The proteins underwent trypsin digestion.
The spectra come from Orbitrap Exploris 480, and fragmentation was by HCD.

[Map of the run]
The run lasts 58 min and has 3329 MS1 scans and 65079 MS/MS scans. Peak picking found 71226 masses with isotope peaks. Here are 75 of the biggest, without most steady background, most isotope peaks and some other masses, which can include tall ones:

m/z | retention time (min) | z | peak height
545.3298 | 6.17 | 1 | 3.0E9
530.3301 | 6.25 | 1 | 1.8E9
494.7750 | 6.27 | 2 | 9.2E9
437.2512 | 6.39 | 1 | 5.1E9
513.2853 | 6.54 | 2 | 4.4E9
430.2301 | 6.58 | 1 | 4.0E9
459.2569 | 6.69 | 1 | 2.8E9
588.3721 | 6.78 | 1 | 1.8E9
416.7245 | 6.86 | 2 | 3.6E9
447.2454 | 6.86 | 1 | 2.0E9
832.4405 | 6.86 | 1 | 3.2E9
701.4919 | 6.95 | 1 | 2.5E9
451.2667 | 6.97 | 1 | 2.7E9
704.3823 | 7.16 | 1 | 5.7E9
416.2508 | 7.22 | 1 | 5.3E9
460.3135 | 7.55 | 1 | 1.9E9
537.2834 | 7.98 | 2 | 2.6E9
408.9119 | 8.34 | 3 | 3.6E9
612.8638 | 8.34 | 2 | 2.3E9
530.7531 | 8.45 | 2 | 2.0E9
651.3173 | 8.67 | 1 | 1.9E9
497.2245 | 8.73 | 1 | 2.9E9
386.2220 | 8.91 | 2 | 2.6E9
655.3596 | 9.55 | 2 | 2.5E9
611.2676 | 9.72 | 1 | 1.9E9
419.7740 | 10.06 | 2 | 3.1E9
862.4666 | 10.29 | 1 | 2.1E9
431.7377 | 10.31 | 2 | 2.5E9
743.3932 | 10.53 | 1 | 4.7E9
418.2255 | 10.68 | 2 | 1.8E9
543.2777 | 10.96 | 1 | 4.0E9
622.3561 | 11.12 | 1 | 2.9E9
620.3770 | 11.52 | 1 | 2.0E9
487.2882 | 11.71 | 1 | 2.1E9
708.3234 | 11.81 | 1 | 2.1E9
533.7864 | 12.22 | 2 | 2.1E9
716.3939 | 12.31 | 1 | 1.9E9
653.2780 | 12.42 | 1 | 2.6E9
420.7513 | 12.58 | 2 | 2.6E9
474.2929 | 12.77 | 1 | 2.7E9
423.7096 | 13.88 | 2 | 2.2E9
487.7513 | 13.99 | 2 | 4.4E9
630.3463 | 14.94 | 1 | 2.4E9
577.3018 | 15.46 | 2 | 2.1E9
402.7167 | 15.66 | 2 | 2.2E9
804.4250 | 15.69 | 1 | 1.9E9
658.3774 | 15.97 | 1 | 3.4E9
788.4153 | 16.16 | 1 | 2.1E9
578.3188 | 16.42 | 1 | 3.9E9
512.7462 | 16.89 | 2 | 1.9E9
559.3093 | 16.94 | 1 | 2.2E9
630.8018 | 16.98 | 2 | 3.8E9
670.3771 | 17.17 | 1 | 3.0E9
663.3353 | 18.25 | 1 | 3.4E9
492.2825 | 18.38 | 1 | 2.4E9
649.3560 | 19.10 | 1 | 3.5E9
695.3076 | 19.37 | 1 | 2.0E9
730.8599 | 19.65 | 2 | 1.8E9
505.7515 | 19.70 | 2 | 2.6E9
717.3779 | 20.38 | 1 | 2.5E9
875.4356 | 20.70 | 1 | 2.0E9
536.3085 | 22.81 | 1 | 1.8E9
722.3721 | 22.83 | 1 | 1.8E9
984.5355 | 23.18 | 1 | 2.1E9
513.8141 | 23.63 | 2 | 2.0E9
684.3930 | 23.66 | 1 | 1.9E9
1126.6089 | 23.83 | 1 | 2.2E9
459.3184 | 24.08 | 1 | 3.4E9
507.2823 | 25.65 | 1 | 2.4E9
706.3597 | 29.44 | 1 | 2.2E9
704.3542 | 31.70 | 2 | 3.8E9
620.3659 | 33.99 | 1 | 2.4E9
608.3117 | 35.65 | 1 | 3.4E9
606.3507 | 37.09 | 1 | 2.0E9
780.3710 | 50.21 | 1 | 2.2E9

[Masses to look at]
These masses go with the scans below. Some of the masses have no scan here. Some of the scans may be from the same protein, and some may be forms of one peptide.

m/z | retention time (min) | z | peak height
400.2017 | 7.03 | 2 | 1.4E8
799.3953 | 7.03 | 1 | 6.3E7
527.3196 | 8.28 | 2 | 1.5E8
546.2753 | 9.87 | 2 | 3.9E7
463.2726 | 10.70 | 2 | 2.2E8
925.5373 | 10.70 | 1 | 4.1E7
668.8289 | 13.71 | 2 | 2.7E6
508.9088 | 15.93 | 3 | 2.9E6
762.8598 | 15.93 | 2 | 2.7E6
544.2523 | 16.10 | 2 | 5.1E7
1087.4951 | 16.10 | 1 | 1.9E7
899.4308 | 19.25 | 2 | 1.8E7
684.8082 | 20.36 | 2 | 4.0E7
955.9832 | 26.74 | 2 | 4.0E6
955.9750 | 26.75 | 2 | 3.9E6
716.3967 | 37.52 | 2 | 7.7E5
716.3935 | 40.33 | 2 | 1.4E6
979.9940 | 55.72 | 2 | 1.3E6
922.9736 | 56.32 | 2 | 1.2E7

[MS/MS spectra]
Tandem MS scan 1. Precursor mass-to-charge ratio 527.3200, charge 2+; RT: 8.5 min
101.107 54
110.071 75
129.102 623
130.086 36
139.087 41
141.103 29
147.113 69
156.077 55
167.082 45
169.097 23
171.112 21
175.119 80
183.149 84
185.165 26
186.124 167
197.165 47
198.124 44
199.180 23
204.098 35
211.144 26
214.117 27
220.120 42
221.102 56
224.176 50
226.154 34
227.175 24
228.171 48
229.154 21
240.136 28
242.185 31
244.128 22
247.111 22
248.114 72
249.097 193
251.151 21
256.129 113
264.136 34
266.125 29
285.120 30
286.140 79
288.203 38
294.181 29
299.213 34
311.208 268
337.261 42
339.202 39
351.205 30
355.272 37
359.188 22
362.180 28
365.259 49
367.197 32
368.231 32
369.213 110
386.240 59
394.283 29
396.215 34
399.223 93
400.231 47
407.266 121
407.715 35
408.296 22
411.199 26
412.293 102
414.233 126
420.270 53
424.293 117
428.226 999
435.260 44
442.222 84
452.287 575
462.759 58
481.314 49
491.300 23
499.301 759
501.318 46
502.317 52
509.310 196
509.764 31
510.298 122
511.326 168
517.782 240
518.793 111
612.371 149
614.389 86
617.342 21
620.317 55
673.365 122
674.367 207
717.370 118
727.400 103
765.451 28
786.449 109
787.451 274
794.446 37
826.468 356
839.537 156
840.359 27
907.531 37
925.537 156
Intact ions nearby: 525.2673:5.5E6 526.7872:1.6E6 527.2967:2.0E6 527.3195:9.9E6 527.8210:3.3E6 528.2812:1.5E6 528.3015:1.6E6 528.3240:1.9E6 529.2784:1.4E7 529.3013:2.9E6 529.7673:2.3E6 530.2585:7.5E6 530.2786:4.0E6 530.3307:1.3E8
Peak annotations: 147.113 y1 | 511.326 y5 | 612.371 y6 | 727.400 y7 | 826.468 y8 | 925.537 y9 | 228.171 b2 | 369.213 b7++ | 794.446 b8 | 907.531 b9 | 129.102 y1-H2O | 130.086 y1-NH3 | 242.185 y2-H2O | 211.144 b2-NH3 | 101.107 a1
Suggested sequence: KVVDTPPGIK (confidence 0.90)

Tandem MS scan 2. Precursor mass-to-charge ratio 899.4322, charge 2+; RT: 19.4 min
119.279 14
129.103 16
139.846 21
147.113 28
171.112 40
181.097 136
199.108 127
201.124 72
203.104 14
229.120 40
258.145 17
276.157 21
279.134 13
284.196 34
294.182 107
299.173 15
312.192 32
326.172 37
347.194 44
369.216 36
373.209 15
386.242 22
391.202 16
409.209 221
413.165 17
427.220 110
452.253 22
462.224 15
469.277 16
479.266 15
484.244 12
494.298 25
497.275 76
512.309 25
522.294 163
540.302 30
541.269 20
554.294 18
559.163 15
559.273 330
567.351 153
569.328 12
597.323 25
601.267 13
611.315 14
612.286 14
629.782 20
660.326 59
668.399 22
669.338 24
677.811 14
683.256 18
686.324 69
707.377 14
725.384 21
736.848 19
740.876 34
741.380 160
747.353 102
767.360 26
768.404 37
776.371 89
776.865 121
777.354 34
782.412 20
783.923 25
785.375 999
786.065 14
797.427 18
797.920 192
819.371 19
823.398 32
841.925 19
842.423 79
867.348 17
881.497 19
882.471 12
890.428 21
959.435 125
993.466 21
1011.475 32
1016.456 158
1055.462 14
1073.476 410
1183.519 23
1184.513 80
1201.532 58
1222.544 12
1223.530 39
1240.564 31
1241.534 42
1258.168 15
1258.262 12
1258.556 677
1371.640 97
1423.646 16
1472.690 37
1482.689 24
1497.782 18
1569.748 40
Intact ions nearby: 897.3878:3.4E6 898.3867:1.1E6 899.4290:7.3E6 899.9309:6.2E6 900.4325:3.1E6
Peak annotations: 147.113 y1 | 276.157 y2 | 347.194 y3 | 462.224 y4 | 559.273 y5 | 660.326 y6 | 747.353 y7 | 959.435 y9 | 1016.456 y10 | 1073.476 y11 | 1201.532 y12 | 601.267 y12++ | 1258.556 y13 | 629.782 y13++ | 1371.640 y14 | 686.324 y14++ | 1472.690 y15 | 736.848 y15++ | 1569.748 y16 | 785.375 y16++ | 841.925 y17++ | 229.120 b2 | 326.172 b3 | 427.220 b4 | 540.302 b5 | 597.323 b6 | 725.384 b7 | 782.412 b8 | 129.103 y1-H2O | 258.145 y2-H2O | 541.269 y5-H2O | 1055.462 y11-H2O | 1183.519 y12-H2O | 1184.513 y12-NH3 | 1241.534 y13-NH3 | 677.811 y14-NH3++ | 776.371 y16-H2O++ | 776.865 y16-NH3++ | 409.209 b4-H2O | 522.294 b5-H2O | 707.377 b7-H2O | 201.124 a2 | 512.309 a5 | 569.328 a6 | 890.428 p-H2O++ | 171.112 int IG | 181.097 int PT-H2O | 199.108 int PT | 294.182 int LPT-H2O | 299.173 int IGQ | 312.192 int LPT | 369.216 int PTIG | 413.165 int PDAE | 497.275 int PTIGQ | 554.294 int PTIGQG
Suggested sequence: DLPTIGQGGPDSTPDAEK (confidence 0.99)

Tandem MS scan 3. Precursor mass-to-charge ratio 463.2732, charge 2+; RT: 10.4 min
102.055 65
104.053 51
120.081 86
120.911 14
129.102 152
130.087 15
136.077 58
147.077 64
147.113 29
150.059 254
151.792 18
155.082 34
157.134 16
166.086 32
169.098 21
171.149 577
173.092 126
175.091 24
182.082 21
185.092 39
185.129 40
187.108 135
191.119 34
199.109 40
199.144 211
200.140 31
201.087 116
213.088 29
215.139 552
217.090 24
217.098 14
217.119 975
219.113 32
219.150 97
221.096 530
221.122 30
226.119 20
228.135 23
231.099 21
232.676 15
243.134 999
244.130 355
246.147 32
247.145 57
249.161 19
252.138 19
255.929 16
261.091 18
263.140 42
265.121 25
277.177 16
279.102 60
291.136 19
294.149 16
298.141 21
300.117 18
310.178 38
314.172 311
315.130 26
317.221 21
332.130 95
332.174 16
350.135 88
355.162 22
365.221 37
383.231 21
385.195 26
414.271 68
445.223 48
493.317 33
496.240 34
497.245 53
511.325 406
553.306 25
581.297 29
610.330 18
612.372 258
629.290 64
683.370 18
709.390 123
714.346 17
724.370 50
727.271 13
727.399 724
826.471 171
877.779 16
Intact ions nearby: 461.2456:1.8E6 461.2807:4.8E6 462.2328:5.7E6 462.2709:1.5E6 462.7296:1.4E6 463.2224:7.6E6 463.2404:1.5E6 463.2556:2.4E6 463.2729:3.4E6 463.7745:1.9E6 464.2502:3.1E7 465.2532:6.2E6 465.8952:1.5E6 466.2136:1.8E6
Against scan 1, the neutral mass is about 128.09 Da lighter. Shared peaks include scan 1's y1, y5, y6, y7 and y8.
Peak annotations: 147.113 y1 | 317.221 y3 | 414.271 y4 | 511.325 y5 | 612.372 y6 | 727.399 y7 | 826.471 y8 | 199.144 b2 | 314.172 b3 | 129.102 y1-H2O | 130.087 y1-NH3 | 709.390 y7-H2O | 171.149 a2 | 365.221 int PPGI
Suggested sequence: VVDTPPGIK (confidence 0.99)

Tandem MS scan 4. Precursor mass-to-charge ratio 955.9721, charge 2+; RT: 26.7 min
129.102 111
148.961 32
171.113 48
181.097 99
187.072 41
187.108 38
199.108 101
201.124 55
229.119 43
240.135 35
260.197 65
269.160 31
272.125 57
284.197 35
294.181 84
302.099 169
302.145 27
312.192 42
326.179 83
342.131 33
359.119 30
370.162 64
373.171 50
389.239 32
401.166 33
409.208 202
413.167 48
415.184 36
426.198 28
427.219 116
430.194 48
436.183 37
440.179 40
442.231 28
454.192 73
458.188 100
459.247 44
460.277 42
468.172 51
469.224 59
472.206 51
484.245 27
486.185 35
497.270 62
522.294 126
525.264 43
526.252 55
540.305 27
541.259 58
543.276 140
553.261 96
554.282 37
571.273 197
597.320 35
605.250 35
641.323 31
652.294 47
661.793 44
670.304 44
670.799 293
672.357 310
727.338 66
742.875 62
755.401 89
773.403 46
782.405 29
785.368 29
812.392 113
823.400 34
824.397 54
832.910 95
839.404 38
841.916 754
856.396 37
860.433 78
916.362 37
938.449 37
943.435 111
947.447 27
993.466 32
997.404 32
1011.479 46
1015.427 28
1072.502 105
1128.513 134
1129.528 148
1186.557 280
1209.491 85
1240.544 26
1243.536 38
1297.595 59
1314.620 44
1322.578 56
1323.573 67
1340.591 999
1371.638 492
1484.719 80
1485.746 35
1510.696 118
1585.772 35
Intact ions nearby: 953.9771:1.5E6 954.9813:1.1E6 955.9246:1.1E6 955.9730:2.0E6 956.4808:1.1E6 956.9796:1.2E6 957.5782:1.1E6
Peak annotations: 260.197 y2 | 389.239 y3 | 460.277 y4 | 672.357 y6 | 773.403 y7 | 860.433 y8 | 1129.528 y11 | 1186.557 y12 | 1314.620 y13 | 1371.638 y14 | 1484.719 y15 | 1585.772 y16 | 841.916 y17++ | 229.119 b2 | 427.219 b4 | 540.305 b5 | 597.320 b6 | 782.405 b8 | 755.401 y7-H2O | 1297.595 y13-NH3 | 832.910 y17-H2O++ | 409.208 b4-H2O | 522.294 b5-H2O | 201.124 a2 | 947.447 p-NH3++ | 294.181 int LPT-H2O | 312.192 int LPT | 401.166 int PDST | 413.167 int PDAE | 497.270 int PTIGQ | 541.259 int PDAEK
Suggested sequence: DLPTIGQGGPDSTPDAEKI (confidence 0.50); DLPTIGQGGPDSTPDAEKL (confidence 0.50)

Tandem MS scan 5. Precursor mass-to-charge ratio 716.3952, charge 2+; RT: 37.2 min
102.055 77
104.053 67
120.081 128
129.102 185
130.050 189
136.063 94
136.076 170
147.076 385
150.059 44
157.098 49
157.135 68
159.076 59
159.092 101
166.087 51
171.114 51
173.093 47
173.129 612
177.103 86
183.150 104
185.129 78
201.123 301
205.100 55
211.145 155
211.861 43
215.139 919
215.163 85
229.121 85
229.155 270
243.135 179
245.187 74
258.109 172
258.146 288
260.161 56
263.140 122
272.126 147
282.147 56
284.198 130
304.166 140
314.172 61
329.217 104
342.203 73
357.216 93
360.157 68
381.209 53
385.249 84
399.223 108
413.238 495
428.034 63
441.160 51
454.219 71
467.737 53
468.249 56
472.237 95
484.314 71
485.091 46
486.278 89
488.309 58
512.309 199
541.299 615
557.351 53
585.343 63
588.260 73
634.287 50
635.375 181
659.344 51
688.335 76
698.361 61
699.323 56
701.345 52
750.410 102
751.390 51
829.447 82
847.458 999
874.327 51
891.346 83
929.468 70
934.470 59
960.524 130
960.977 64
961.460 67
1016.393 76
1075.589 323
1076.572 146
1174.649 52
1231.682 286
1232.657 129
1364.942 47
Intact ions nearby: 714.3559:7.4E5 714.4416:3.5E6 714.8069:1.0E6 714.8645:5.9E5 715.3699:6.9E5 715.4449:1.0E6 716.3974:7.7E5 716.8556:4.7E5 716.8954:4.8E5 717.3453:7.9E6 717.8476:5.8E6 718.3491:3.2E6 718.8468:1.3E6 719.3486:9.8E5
Peak annotations: 488.309 y4 | 635.375 y5 | 750.410 y6 | 847.458 y7 | 960.524 y8 | 1174.649 y10 | 201.123 b2 | 258.146 b3 | 357.216 b4 | 472.237 b5 | 129.102 y1-H2O | 829.447 y7-H2O | 173.129 a2 | 329.217 a4 | 272.126 int GVD | 342.203 int VEL | 360.157 int PN(deam)F | 102.055 E immonium | 120.081 F immonium
Suggested sequence: SIGVDLPN(deam)FVELK (confidence 0.99)

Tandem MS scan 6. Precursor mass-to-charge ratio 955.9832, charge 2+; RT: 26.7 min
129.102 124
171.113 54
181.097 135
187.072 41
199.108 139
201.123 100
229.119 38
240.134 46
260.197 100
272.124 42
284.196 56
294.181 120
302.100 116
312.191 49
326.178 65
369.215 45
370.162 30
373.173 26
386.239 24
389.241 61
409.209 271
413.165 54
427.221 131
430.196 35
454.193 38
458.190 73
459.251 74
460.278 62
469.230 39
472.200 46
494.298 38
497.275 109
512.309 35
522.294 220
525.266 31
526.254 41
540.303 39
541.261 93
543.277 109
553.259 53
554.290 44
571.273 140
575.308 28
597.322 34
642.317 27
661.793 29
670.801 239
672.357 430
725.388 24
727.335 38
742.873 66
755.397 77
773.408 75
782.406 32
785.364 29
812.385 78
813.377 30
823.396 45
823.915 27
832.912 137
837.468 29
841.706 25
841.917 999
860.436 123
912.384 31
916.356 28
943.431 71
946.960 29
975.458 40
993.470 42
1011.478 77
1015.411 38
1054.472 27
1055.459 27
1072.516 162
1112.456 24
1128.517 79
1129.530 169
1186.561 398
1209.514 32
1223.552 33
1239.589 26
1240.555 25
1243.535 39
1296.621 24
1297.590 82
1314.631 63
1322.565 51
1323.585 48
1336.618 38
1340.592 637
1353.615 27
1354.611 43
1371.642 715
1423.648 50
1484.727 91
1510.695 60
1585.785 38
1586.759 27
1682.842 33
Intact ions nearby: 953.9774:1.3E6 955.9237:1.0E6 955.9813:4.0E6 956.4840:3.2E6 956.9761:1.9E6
Peak annotations: 260.197 y2 | 389.241 y3 | 460.278 y4 | 575.308 y5 | 672.357 y6 | 773.408 y7 | 860.436 y8 | 975.458 y9 | 1072.516 y10 | 1129.530 y11 | 1186.561 y12 | 1314.631 y13 | 1371.642 y14 | 1484.727 y15 | 742.873 y15++ | 1585.785 y16 | 1682.842 y17 | 841.917 y17++ | 229.119 b2 | 427.221 b4 | 540.303 b5 | 597.322 b6 | 725.388 b7 | 782.406 b8 | 1239.589 b13 | 755.397 y7-H2O | 1296.621 y13-H2O | 1297.590 y13-NH3 | 1353.615 y14-H2O | 1354.611 y14-NH3 | 832.912 y17-H2O++ | 409.209 b4-H2O | 522.294 b5-H2O | 201.123 a2 | 512.309 a5 | 946.960 p-H2O++ | 171.113 int IG | 181.097 int PT-H2O | 187.072 int DA | 199.108 int PT | 294.181 int LPT-H2O | 312.191 int LPT | 369.215 int PTIG | 413.165 int PDAE | 497.275 int PTIGQ | 541.261 int PDAEK | 554.290 int PTIGQG
Suggested sequence: DLPTIGQGGPDSTPDAEKI (confidence 0.45); DLPTIGQGGPDSTPDAEKL (confidence 0.45)

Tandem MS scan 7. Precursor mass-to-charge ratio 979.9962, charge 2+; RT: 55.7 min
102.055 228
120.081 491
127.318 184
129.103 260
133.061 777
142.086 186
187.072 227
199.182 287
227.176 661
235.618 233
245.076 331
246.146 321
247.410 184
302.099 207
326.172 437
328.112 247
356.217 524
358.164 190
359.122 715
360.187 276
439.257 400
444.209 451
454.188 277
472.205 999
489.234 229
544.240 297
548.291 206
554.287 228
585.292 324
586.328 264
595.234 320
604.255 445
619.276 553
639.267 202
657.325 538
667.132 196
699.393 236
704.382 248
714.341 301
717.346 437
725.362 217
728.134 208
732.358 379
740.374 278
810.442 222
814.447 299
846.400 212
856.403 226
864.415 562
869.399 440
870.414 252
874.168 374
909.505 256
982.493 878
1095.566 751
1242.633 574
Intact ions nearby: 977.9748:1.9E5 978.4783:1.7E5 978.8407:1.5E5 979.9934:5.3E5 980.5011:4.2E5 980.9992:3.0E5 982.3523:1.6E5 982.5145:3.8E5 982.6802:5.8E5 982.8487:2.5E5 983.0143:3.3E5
Peak annotations: 133.061 y1 | 246.146 y2 | 360.187 y4 | 489.234 y5 | 604.255 y6 | 717.346 y7 | 864.415 y8 | 227.176 b2 | 356.217 b3 | 657.325 b5 | 869.399 b7 | 982.493 b8 | 1095.566 b9 | 1242.633 b10 | 472.205 y5-NH3 | 846.400 y8-H2O | 199.182 a2 | 187.072 int EG | 245.076 int DE | 302.099 int DEG | 326.172 int PDI | 328.112 int DPD | 358.164 int IDE | 359.122 int DEGG | 439.257 int PDII | 544.240 int LEWD | 586.328 int PDIIF | 102.055 E immonium | 120.081 F immonium
Suggested sequence: LLEWDPDIIFIDEGGLN (confidence 0.99)

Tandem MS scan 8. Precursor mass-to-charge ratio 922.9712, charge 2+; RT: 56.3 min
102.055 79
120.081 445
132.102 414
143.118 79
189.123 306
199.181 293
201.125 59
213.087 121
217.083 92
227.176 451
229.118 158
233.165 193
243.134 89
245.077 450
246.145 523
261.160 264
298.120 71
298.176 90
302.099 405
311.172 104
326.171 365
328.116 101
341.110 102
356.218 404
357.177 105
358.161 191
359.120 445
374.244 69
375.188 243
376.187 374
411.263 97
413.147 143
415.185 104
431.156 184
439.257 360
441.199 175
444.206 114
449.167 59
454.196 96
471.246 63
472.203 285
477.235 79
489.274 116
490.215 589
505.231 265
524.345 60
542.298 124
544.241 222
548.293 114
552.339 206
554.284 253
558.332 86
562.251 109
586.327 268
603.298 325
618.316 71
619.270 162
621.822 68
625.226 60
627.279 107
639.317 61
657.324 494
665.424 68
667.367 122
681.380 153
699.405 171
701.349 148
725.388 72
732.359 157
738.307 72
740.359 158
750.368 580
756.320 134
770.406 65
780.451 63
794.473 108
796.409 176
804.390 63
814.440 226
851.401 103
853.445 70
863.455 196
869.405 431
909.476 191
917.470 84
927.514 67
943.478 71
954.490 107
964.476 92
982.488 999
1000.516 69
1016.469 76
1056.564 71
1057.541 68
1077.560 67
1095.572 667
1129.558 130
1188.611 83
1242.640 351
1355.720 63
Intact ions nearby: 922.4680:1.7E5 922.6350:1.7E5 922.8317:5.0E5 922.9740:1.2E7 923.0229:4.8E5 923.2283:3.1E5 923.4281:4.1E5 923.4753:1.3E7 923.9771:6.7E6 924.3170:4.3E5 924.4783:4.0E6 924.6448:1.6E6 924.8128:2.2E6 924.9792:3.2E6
Relative to scan 7, the neutral mass is about 114.05 Da lighter. The peaks in common include scan 7's b2, b3, b5, b7, b8, b9 and b10. Shifted by that mass: that scan's y4 to 246.145 (y3 here), y5 to 375.188 (y4 here), y6 to 490.215 (y5 here), y7 to 603.298 (y6 here), y8 to 750.368 (y7 here).
Peak annotations: 132.102 y1 | 189.123 y2 | 246.145 y3 | 375.188 y4 | 490.215 y5 | 603.298 y6 | 750.368 y7 | 863.455 y8 | 1188.611 y11 | 227.176 b2 | 356.218 b3 | 542.298 b4 | 657.324 b5 | 869.405 b7 | 982.488 b8 | 1095.572 b9 | 1242.640 b10 | 1355.720 b11 | 357.177 y4-H2O | 472.203 y5-H2O | 732.359 y7-H2O | 639.317 b5-H2O | 851.401 b7-H2O | 964.476 b8-H2O | 1077.560 b9-H2O | 199.181 a2 | 954.490 a8 | 201.125 int DI-CO | 213.087 int DP | 217.083 int DE-CO | 229.118 int DI | 233.165 int IF-CO | 243.134 int LE | 245.077 int DE | 261.160 int IF | 302.099 int DEG | 326.171 int PDI | 328.116 int DPD | 358.161 int IDE | 359.120 int DEGG | 374.244 int IIF | 376.187 int FID | 413.147 int EWD-H2O | 415.185 int IDEG | 431.156 int EWD | 439.257 int PDII | 441.199 int DPDI | 489.274 int DIIF | 505.231 int FIDE | 544.241 int LEWD | 586.327 int PDIIF | 699.405 int PDIIFI | 102.055 E immonium | 120.081 F immonium
Suggested sequence: LLEWDPDIIFIDEGGL (confidence 0.99)

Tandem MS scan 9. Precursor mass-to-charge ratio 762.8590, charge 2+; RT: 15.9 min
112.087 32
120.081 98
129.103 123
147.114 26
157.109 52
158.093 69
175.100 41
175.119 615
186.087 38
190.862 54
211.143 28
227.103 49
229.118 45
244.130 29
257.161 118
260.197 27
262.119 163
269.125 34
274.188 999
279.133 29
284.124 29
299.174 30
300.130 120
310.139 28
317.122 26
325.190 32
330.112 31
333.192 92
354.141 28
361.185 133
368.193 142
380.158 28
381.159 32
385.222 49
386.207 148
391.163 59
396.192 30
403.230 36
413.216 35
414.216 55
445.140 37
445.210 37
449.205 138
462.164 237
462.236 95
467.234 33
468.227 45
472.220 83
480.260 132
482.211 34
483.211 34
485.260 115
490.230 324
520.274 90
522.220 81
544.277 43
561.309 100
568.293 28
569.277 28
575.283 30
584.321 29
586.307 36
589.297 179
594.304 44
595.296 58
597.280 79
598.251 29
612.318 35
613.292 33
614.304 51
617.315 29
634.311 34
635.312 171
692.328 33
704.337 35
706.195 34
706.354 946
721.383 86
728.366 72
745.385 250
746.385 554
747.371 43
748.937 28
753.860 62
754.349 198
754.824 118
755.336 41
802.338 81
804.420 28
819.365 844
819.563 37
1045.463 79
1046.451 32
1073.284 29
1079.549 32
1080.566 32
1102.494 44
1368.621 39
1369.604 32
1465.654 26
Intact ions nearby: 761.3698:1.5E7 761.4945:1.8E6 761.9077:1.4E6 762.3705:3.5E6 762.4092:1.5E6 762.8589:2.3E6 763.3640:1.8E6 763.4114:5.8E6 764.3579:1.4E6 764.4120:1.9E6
Peak annotations: 175.119 y1 | 480.260 y4 | 706.354 y6 | 1368.621 y12 | 704.337 b6 | 819.365 b7 | 1045.463 b9 | 1102.494 b10 | 157.109 y1-H2O | 158.093 y1-NH3 | 802.338 b7-NH3 | 753.860 p-H2O++ | 754.349 p-NH3++ | 284.124 int PEG | 112.087 R-NH3 immonium | 120.081 F immonium
Suggested sequence: RAAFEEDPEGFTR (confidence 0.98)

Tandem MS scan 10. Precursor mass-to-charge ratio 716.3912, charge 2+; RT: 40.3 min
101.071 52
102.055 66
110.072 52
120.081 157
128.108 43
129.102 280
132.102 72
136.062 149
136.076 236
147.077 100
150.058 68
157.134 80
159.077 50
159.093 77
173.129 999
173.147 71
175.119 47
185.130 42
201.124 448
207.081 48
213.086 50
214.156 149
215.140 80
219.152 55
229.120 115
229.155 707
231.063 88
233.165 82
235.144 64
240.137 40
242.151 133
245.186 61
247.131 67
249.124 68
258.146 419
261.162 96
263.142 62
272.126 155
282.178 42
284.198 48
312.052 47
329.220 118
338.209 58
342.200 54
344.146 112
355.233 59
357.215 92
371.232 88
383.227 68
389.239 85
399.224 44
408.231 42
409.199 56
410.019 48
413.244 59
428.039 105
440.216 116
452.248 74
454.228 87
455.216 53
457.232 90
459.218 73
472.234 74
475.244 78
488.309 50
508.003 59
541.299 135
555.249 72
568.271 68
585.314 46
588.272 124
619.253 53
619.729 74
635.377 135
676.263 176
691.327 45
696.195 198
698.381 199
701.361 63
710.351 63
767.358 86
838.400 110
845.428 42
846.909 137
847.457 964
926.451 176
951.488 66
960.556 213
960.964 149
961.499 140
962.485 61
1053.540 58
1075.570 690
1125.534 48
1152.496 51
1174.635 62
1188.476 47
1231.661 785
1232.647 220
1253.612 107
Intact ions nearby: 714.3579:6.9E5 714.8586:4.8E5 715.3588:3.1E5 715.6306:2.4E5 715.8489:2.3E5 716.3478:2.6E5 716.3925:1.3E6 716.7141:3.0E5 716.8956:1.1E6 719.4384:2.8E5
The same precursor as scan 5, but 3 min later. Shared peaks include that scan's b2, b3, b4, y4, y5, y7 and y10.
Peak annotations: 389.239 y3 | 488.309 y4 | 635.377 y5 | 847.457 y7 | 1075.570 y9 | 1174.635 y10 | 1231.661 y11 | 201.124 b2 | 258.146 b3 | 357.215 b4 | 129.102 y1-H2O | 371.232 y3-H2O | 240.137 b3-H2O | 454.228 b5-H2O | 926.451 b9-H2O | 173.129 a2 | 329.220 a4 | 213.086 int PN(deam) | 229.120 int DL | 272.126 int GVD | 102.055 E immonium | 120.081 F immonium
Suggested sequence: SIGVDLPN(deam)FVELK (confidence 0.98)

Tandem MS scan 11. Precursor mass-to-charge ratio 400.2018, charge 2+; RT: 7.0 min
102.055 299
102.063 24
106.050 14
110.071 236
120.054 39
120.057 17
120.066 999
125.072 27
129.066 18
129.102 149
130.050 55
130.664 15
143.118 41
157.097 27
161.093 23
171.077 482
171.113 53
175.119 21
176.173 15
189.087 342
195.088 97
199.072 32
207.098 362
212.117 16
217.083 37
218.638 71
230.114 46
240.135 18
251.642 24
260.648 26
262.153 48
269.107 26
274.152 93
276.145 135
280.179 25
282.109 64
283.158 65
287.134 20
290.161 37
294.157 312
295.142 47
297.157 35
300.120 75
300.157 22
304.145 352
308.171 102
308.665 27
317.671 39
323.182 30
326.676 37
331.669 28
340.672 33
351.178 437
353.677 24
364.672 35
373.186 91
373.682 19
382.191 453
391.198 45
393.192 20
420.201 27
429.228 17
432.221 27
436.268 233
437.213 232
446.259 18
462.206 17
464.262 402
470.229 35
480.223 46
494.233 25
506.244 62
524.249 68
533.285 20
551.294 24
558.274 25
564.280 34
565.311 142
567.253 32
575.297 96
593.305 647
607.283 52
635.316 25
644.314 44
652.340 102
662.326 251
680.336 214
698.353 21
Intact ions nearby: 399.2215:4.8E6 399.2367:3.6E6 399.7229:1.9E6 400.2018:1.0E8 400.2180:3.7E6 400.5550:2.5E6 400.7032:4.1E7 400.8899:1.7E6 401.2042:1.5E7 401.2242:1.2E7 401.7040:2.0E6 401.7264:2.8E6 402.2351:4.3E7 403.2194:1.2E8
Peak annotations: 120.066 y1 | 207.098 y2 | 506.244 y5 | 157.097 b2 | 294.157 b3 | 351.178 b4 | 464.262 b5 | 593.305 b6 | 297.157 b6++ | 680.336 b7 | 340.672 b7++ | 102.055 y1-H2O | 189.087 y2-H2O | 276.145 b3-H2O | 575.297 b6-H2O | 662.326 b7-H2O | 331.669 b7-H2O++ | 129.102 a2 | 323.182 a4 | 436.268 a5 | 565.311 a6 | 652.340 a7 | 391.198 p-H2O++ | 143.118 int GI-CO | 171.113 int GI | 195.088 int HG | 199.072 int ES-H2O | 217.083 int ES | 300.157 int GIE | 308.171 int HGI | 437.213 int HGIE | 110.071 H immonium
Suggested sequence: GVHGIEST (confidence 0.98)

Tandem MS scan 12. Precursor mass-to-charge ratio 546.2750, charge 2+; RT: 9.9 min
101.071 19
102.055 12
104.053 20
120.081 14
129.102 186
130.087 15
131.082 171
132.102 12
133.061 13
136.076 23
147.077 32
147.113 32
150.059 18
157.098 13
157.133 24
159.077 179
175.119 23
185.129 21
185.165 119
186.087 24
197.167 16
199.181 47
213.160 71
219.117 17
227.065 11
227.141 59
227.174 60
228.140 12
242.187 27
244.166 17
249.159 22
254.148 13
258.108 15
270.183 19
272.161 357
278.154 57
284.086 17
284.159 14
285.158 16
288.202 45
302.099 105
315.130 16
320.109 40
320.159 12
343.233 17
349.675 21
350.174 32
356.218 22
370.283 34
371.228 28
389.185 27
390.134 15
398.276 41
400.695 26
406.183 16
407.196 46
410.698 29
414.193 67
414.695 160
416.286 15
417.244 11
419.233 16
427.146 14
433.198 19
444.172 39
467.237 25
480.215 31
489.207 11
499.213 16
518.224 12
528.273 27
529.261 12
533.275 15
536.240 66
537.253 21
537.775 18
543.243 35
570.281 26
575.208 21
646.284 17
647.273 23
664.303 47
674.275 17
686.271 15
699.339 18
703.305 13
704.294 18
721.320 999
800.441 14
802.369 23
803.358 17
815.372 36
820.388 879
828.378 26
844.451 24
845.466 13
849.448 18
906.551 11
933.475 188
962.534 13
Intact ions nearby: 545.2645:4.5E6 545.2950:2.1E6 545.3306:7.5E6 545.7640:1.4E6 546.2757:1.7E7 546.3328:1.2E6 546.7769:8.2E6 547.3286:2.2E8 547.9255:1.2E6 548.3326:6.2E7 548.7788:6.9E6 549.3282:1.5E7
Peak annotations: 147.113 y1 | 278.154 y2 | 407.196 y3 | 536.240 y4 | 664.303 y5 | 721.320 y6 | 820.388 y7 | 410.698 y7++ | 933.475 y8 | 467.237 y8++ | 159.077 b2 | 272.161 b3 | 371.228 b4 | 129.102 y1-H2O | 130.087 y1-NH3 | 389.185 y3-H2O | 518.224 y4-H2O | 646.284 y5-H2O | 647.273 y5-NH3 | 703.305 y6-H2O | 704.294 y6-NH3 | 802.369 y7-H2O | 803.358 y7-NH3 | 254.148 b3-H2O | 131.082 a2 | 244.166 a3 | 343.233 a4 | 157.098 int VG | 157.133 int AI-CO | 185.129 int AI | 185.165 int IV-CO | 186.087 int GQ | 213.160 int IV | 258.108 int QE | 270.183 int IVG | 285.158 int VGQ | 315.130 int GQE | 390.134 int EEM | 444.172 int GQEE | 101.071 Q immonium | 102.055 E immonium | 104.053 M immonium
Suggested sequence: SAIVGQEEMK (confidence 0.99)

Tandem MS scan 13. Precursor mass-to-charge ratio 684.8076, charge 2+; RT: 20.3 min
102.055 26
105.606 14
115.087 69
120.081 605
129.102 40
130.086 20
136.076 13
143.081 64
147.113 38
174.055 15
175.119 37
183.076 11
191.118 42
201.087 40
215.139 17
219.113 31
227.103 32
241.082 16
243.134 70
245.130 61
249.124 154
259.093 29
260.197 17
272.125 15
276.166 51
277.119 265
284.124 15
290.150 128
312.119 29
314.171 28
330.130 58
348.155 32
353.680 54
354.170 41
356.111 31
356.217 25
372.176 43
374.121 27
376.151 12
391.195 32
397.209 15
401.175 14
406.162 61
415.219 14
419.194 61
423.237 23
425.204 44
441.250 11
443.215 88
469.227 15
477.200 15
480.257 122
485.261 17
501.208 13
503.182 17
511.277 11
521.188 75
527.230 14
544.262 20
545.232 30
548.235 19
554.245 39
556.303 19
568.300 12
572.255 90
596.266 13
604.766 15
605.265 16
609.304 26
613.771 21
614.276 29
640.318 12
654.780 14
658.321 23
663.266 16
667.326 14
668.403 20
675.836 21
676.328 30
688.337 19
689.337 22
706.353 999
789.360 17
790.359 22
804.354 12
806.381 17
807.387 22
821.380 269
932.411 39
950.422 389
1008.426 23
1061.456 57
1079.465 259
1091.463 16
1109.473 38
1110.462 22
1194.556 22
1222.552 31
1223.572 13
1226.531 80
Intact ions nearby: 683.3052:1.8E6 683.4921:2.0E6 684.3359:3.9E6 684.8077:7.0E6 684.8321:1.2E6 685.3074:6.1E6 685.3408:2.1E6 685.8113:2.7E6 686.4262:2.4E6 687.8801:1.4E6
Relative to scan 9, this peptide measures about 156.10 Da lighter. Recurring here: that scan's y1, y4 and y6. Moved by the same mass: scan 9's b6 to 548.235 (b5 here), b7 to 663.266 (b6 here).
Peak annotations: 175.119 y1 | 276.166 y2 | 423.237 y3 | 480.257 y4 | 609.304 y5 | 706.353 y6 | 353.680 y6++ | 821.380 y7 | 950.422 y8 | 1079.465 y9 | 1226.531 y10 | 613.771 y10++ | 143.081 b2 | 290.150 b3 | 419.194 b4 | 548.235 b5 | 663.266 b6 | 688.337 y6-H2O | 804.354 y7-NH3 | 932.411 y8-H2O | 1061.456 y9-H2O | 604.766 y10-H2O++ | 115.087 a2 | 391.195 a4 | 191.118 int AF-CO | 219.113 int AF | 227.103 int PE | 241.082 int EE-H2O | 249.124 int FT | 259.093 int EE | 277.119 int FE | 284.124 int PEG | 348.155 int AFE | 356.111 int EED-H2O | 374.121 int EED | 406.162 int FEE | 477.200 int AFEE | 521.188 int FEED | 102.055 E immonium | 120.081 F immonium | 605.265 y10-H2O++ isotope | 614.276 y10++ isotope
Suggested sequence: AAFEEDPEGFTR (confidence 0.99)

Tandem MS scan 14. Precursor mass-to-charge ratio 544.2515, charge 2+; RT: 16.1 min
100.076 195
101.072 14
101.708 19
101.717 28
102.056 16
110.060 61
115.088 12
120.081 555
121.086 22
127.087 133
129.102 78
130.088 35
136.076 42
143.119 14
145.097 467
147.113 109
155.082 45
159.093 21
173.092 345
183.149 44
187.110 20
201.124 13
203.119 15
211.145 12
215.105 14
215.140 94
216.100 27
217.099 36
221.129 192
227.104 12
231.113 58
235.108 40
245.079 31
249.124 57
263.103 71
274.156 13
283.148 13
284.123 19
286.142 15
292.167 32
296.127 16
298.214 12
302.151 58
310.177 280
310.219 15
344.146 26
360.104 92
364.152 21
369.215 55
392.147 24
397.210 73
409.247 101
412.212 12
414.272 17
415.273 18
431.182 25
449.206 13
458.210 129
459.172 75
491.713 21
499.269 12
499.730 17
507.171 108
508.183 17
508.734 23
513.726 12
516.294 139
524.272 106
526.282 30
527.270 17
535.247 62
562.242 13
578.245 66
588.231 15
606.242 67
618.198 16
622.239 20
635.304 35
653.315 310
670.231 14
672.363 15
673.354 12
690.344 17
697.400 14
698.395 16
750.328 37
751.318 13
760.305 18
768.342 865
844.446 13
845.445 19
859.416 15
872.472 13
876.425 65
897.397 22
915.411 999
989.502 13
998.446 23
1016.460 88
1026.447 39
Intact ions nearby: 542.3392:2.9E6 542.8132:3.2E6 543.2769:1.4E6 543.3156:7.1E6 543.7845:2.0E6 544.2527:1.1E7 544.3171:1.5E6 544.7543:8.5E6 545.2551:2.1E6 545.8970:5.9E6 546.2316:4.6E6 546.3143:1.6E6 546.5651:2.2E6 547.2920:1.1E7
Peak annotations: 147.113 y1 | 310.177 y2 | 409.247 y3 | 524.272 y4 | 653.315 y5 | 768.342 y6 | 915.411 y7 | 458.210 y7++ | 1016.460 y8 | 508.734 y8++ | 173.092 b2 | 129.102 y1-H2O | 130.088 y1-NH3 | 635.304 y5-H2O | 750.328 y6-H2O | 751.318 y6-NH3 | 897.397 y7-H2O | 449.206 y7-H2O++ | 998.446 y8-H2O | 499.730 y8-H2O++ | 155.082 b2-H2O | 302.151 b3-H2O | 145.097 a2 | 292.167 a3 | 535.247 p-H2O++ | 187.110 int DV-CO | 215.105 int DV | 221.129 int TF-CO | 231.113 int TF-H2O | 235.108 int FD-CO | 245.079 int DE | 249.124 int TF | 263.103 int FD | 344.146 int EDV | 360.104 int DED | 364.152 int TFD | 392.147 int FDE | 459.172 int DEDV | 507.171 int FDED | 102.056 E immonium | 120.081 F immonium | 136.076 Y immonium | 121.086 F immonium isotope
Suggested sequence: ATFDEDVYK (confidence 0.99)

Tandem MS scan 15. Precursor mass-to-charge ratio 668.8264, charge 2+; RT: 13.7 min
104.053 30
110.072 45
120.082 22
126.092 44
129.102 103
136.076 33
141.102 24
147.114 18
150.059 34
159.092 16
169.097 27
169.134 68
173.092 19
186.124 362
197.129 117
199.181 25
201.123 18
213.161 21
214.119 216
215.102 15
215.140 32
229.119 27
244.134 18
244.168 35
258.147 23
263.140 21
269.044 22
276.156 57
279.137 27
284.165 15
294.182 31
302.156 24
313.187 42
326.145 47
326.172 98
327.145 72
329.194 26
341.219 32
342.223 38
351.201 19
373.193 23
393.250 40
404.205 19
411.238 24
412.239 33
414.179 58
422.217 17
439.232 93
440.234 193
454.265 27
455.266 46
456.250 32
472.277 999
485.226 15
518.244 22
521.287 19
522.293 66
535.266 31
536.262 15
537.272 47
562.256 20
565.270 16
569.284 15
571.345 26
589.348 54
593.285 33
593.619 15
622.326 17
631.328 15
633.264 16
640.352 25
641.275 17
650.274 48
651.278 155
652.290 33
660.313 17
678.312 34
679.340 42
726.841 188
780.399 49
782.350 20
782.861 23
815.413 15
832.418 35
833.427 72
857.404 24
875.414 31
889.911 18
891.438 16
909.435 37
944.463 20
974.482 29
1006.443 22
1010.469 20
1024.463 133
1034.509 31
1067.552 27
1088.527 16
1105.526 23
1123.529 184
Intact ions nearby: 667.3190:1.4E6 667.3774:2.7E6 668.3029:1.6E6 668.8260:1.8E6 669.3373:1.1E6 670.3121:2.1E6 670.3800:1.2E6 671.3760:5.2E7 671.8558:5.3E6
Peak annotations: 150.059 y1 | 622.326 y6 | 679.340 y7 | 780.399 y8 | 909.435 y9 | 1024.463 y10 | 1123.529 y11 | 214.119 b2 | 313.187 b3 | 422.217 b8++ | 944.463 b9 | 1088.527 b11 | 891.438 y9-H2O | 1006.443 y10-H2O | 1105.526 y11-H2O | 641.275 b6-NH3 | 536.262 b11-NH3++ | 186.124 a2 | 660.313 p-NH3++ | 104.053 M immonium
Suggested sequence: NVVDETGKTGSVM (confidence 0.99)

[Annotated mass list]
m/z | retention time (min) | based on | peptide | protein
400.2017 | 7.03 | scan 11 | GVHGIEST | Iron complex transport system substrate-binding protein (A0A1M6CRB7)
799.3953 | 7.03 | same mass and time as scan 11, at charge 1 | GVHGIEST | Iron complex transport system substrate-binding protein (A0A1M6CRB7)
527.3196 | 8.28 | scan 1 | KVVDTPPGIK | efp
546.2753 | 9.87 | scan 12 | SAIVGQEEMK | Mg-protoporphyrin IX chelatase (A0A1M6EGB9)
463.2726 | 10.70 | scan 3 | VVDTPPGIK | efp
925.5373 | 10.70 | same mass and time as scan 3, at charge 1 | VVDTPPGIK | efp
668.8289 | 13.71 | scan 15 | NVVDETGKTGSVM | Iron complex transport system substrate-binding protein (A0A1M6CRB7)
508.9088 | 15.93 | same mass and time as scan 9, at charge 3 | RAAFEEDPEGFTR | Mg-protoporphyrin IX chelatase (A0A1M6EGB9)
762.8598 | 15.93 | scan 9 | RAAFEEDPEGFTR | Mg-protoporphyrin IX chelatase (A0A1M6EGB9)
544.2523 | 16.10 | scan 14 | ATFDEDVYK | Iron complex transport system substrate-binding protein (A0A1M6CRB7)
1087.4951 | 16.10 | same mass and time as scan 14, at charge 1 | ATFDEDVYK | Iron complex transport system substrate-binding protein (A0A1M6CRB7)
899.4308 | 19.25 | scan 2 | DLPTIGQGGPDSTPDAEK | Iron complex transport system substrate-binding protein (A0A1M6CRB7)
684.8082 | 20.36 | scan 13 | AAFEEDPEGFTR | Mg-protoporphyrin IX chelatase (A0A1M6EGB9)
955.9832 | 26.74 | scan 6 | DLPTIGQGGPDSTPDAEKI (I or L uncertain) | Iron complex transport system substrate-binding protein (A0A1M6CRB7)
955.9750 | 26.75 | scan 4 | DLPTIGQGGPDSTPDAEKI (I or L uncertain) | Iron complex transport system substrate-binding protein (A0A1M6CRB7)
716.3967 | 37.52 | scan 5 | SIGVDLPN(deam)FVELK | efp
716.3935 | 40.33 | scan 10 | SIGVDLPN(deam)FVELK | efp
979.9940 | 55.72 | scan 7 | LLEWDPDIIFIDEGGLN | Iron complex transport system substrate-binding protein (A0A1M6CRB7)
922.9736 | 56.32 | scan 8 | LLEWDPDIIFIDEGGL | Iron complex transport system substrate-binding protein (A0A1M6CRB7)

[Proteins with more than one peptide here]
- Scans 1, 3, 5 and 10: 3 peptides of Elongation factor P (efp, A0A1M6GIG3, Desulfofundulus thermosubterraneus). These scans cover residues 120-141 of its 185 residues.
- Scans 2, 4, 6, 7, 8, 11, 14 and 15: 7 peptides of Iron complex transport system substrate-binding protein (SAMN02745219_00732, A0A1M6CRB7, Desulfofundulus thermosubterraneus). These scans cover residues 104-122, 161-169, 222-229, 243-255 and 261-277 of its 373 residues.
- Scans 9, 12 and 13: 3 peptides of Mg-protoporphyrin IX chelatase (SAMN02745219_01188, A0A1M6EGB9, Desulfofundulus thermosubterraneus). These scans cover residues 8-17 and 222-234 of its 355 residues.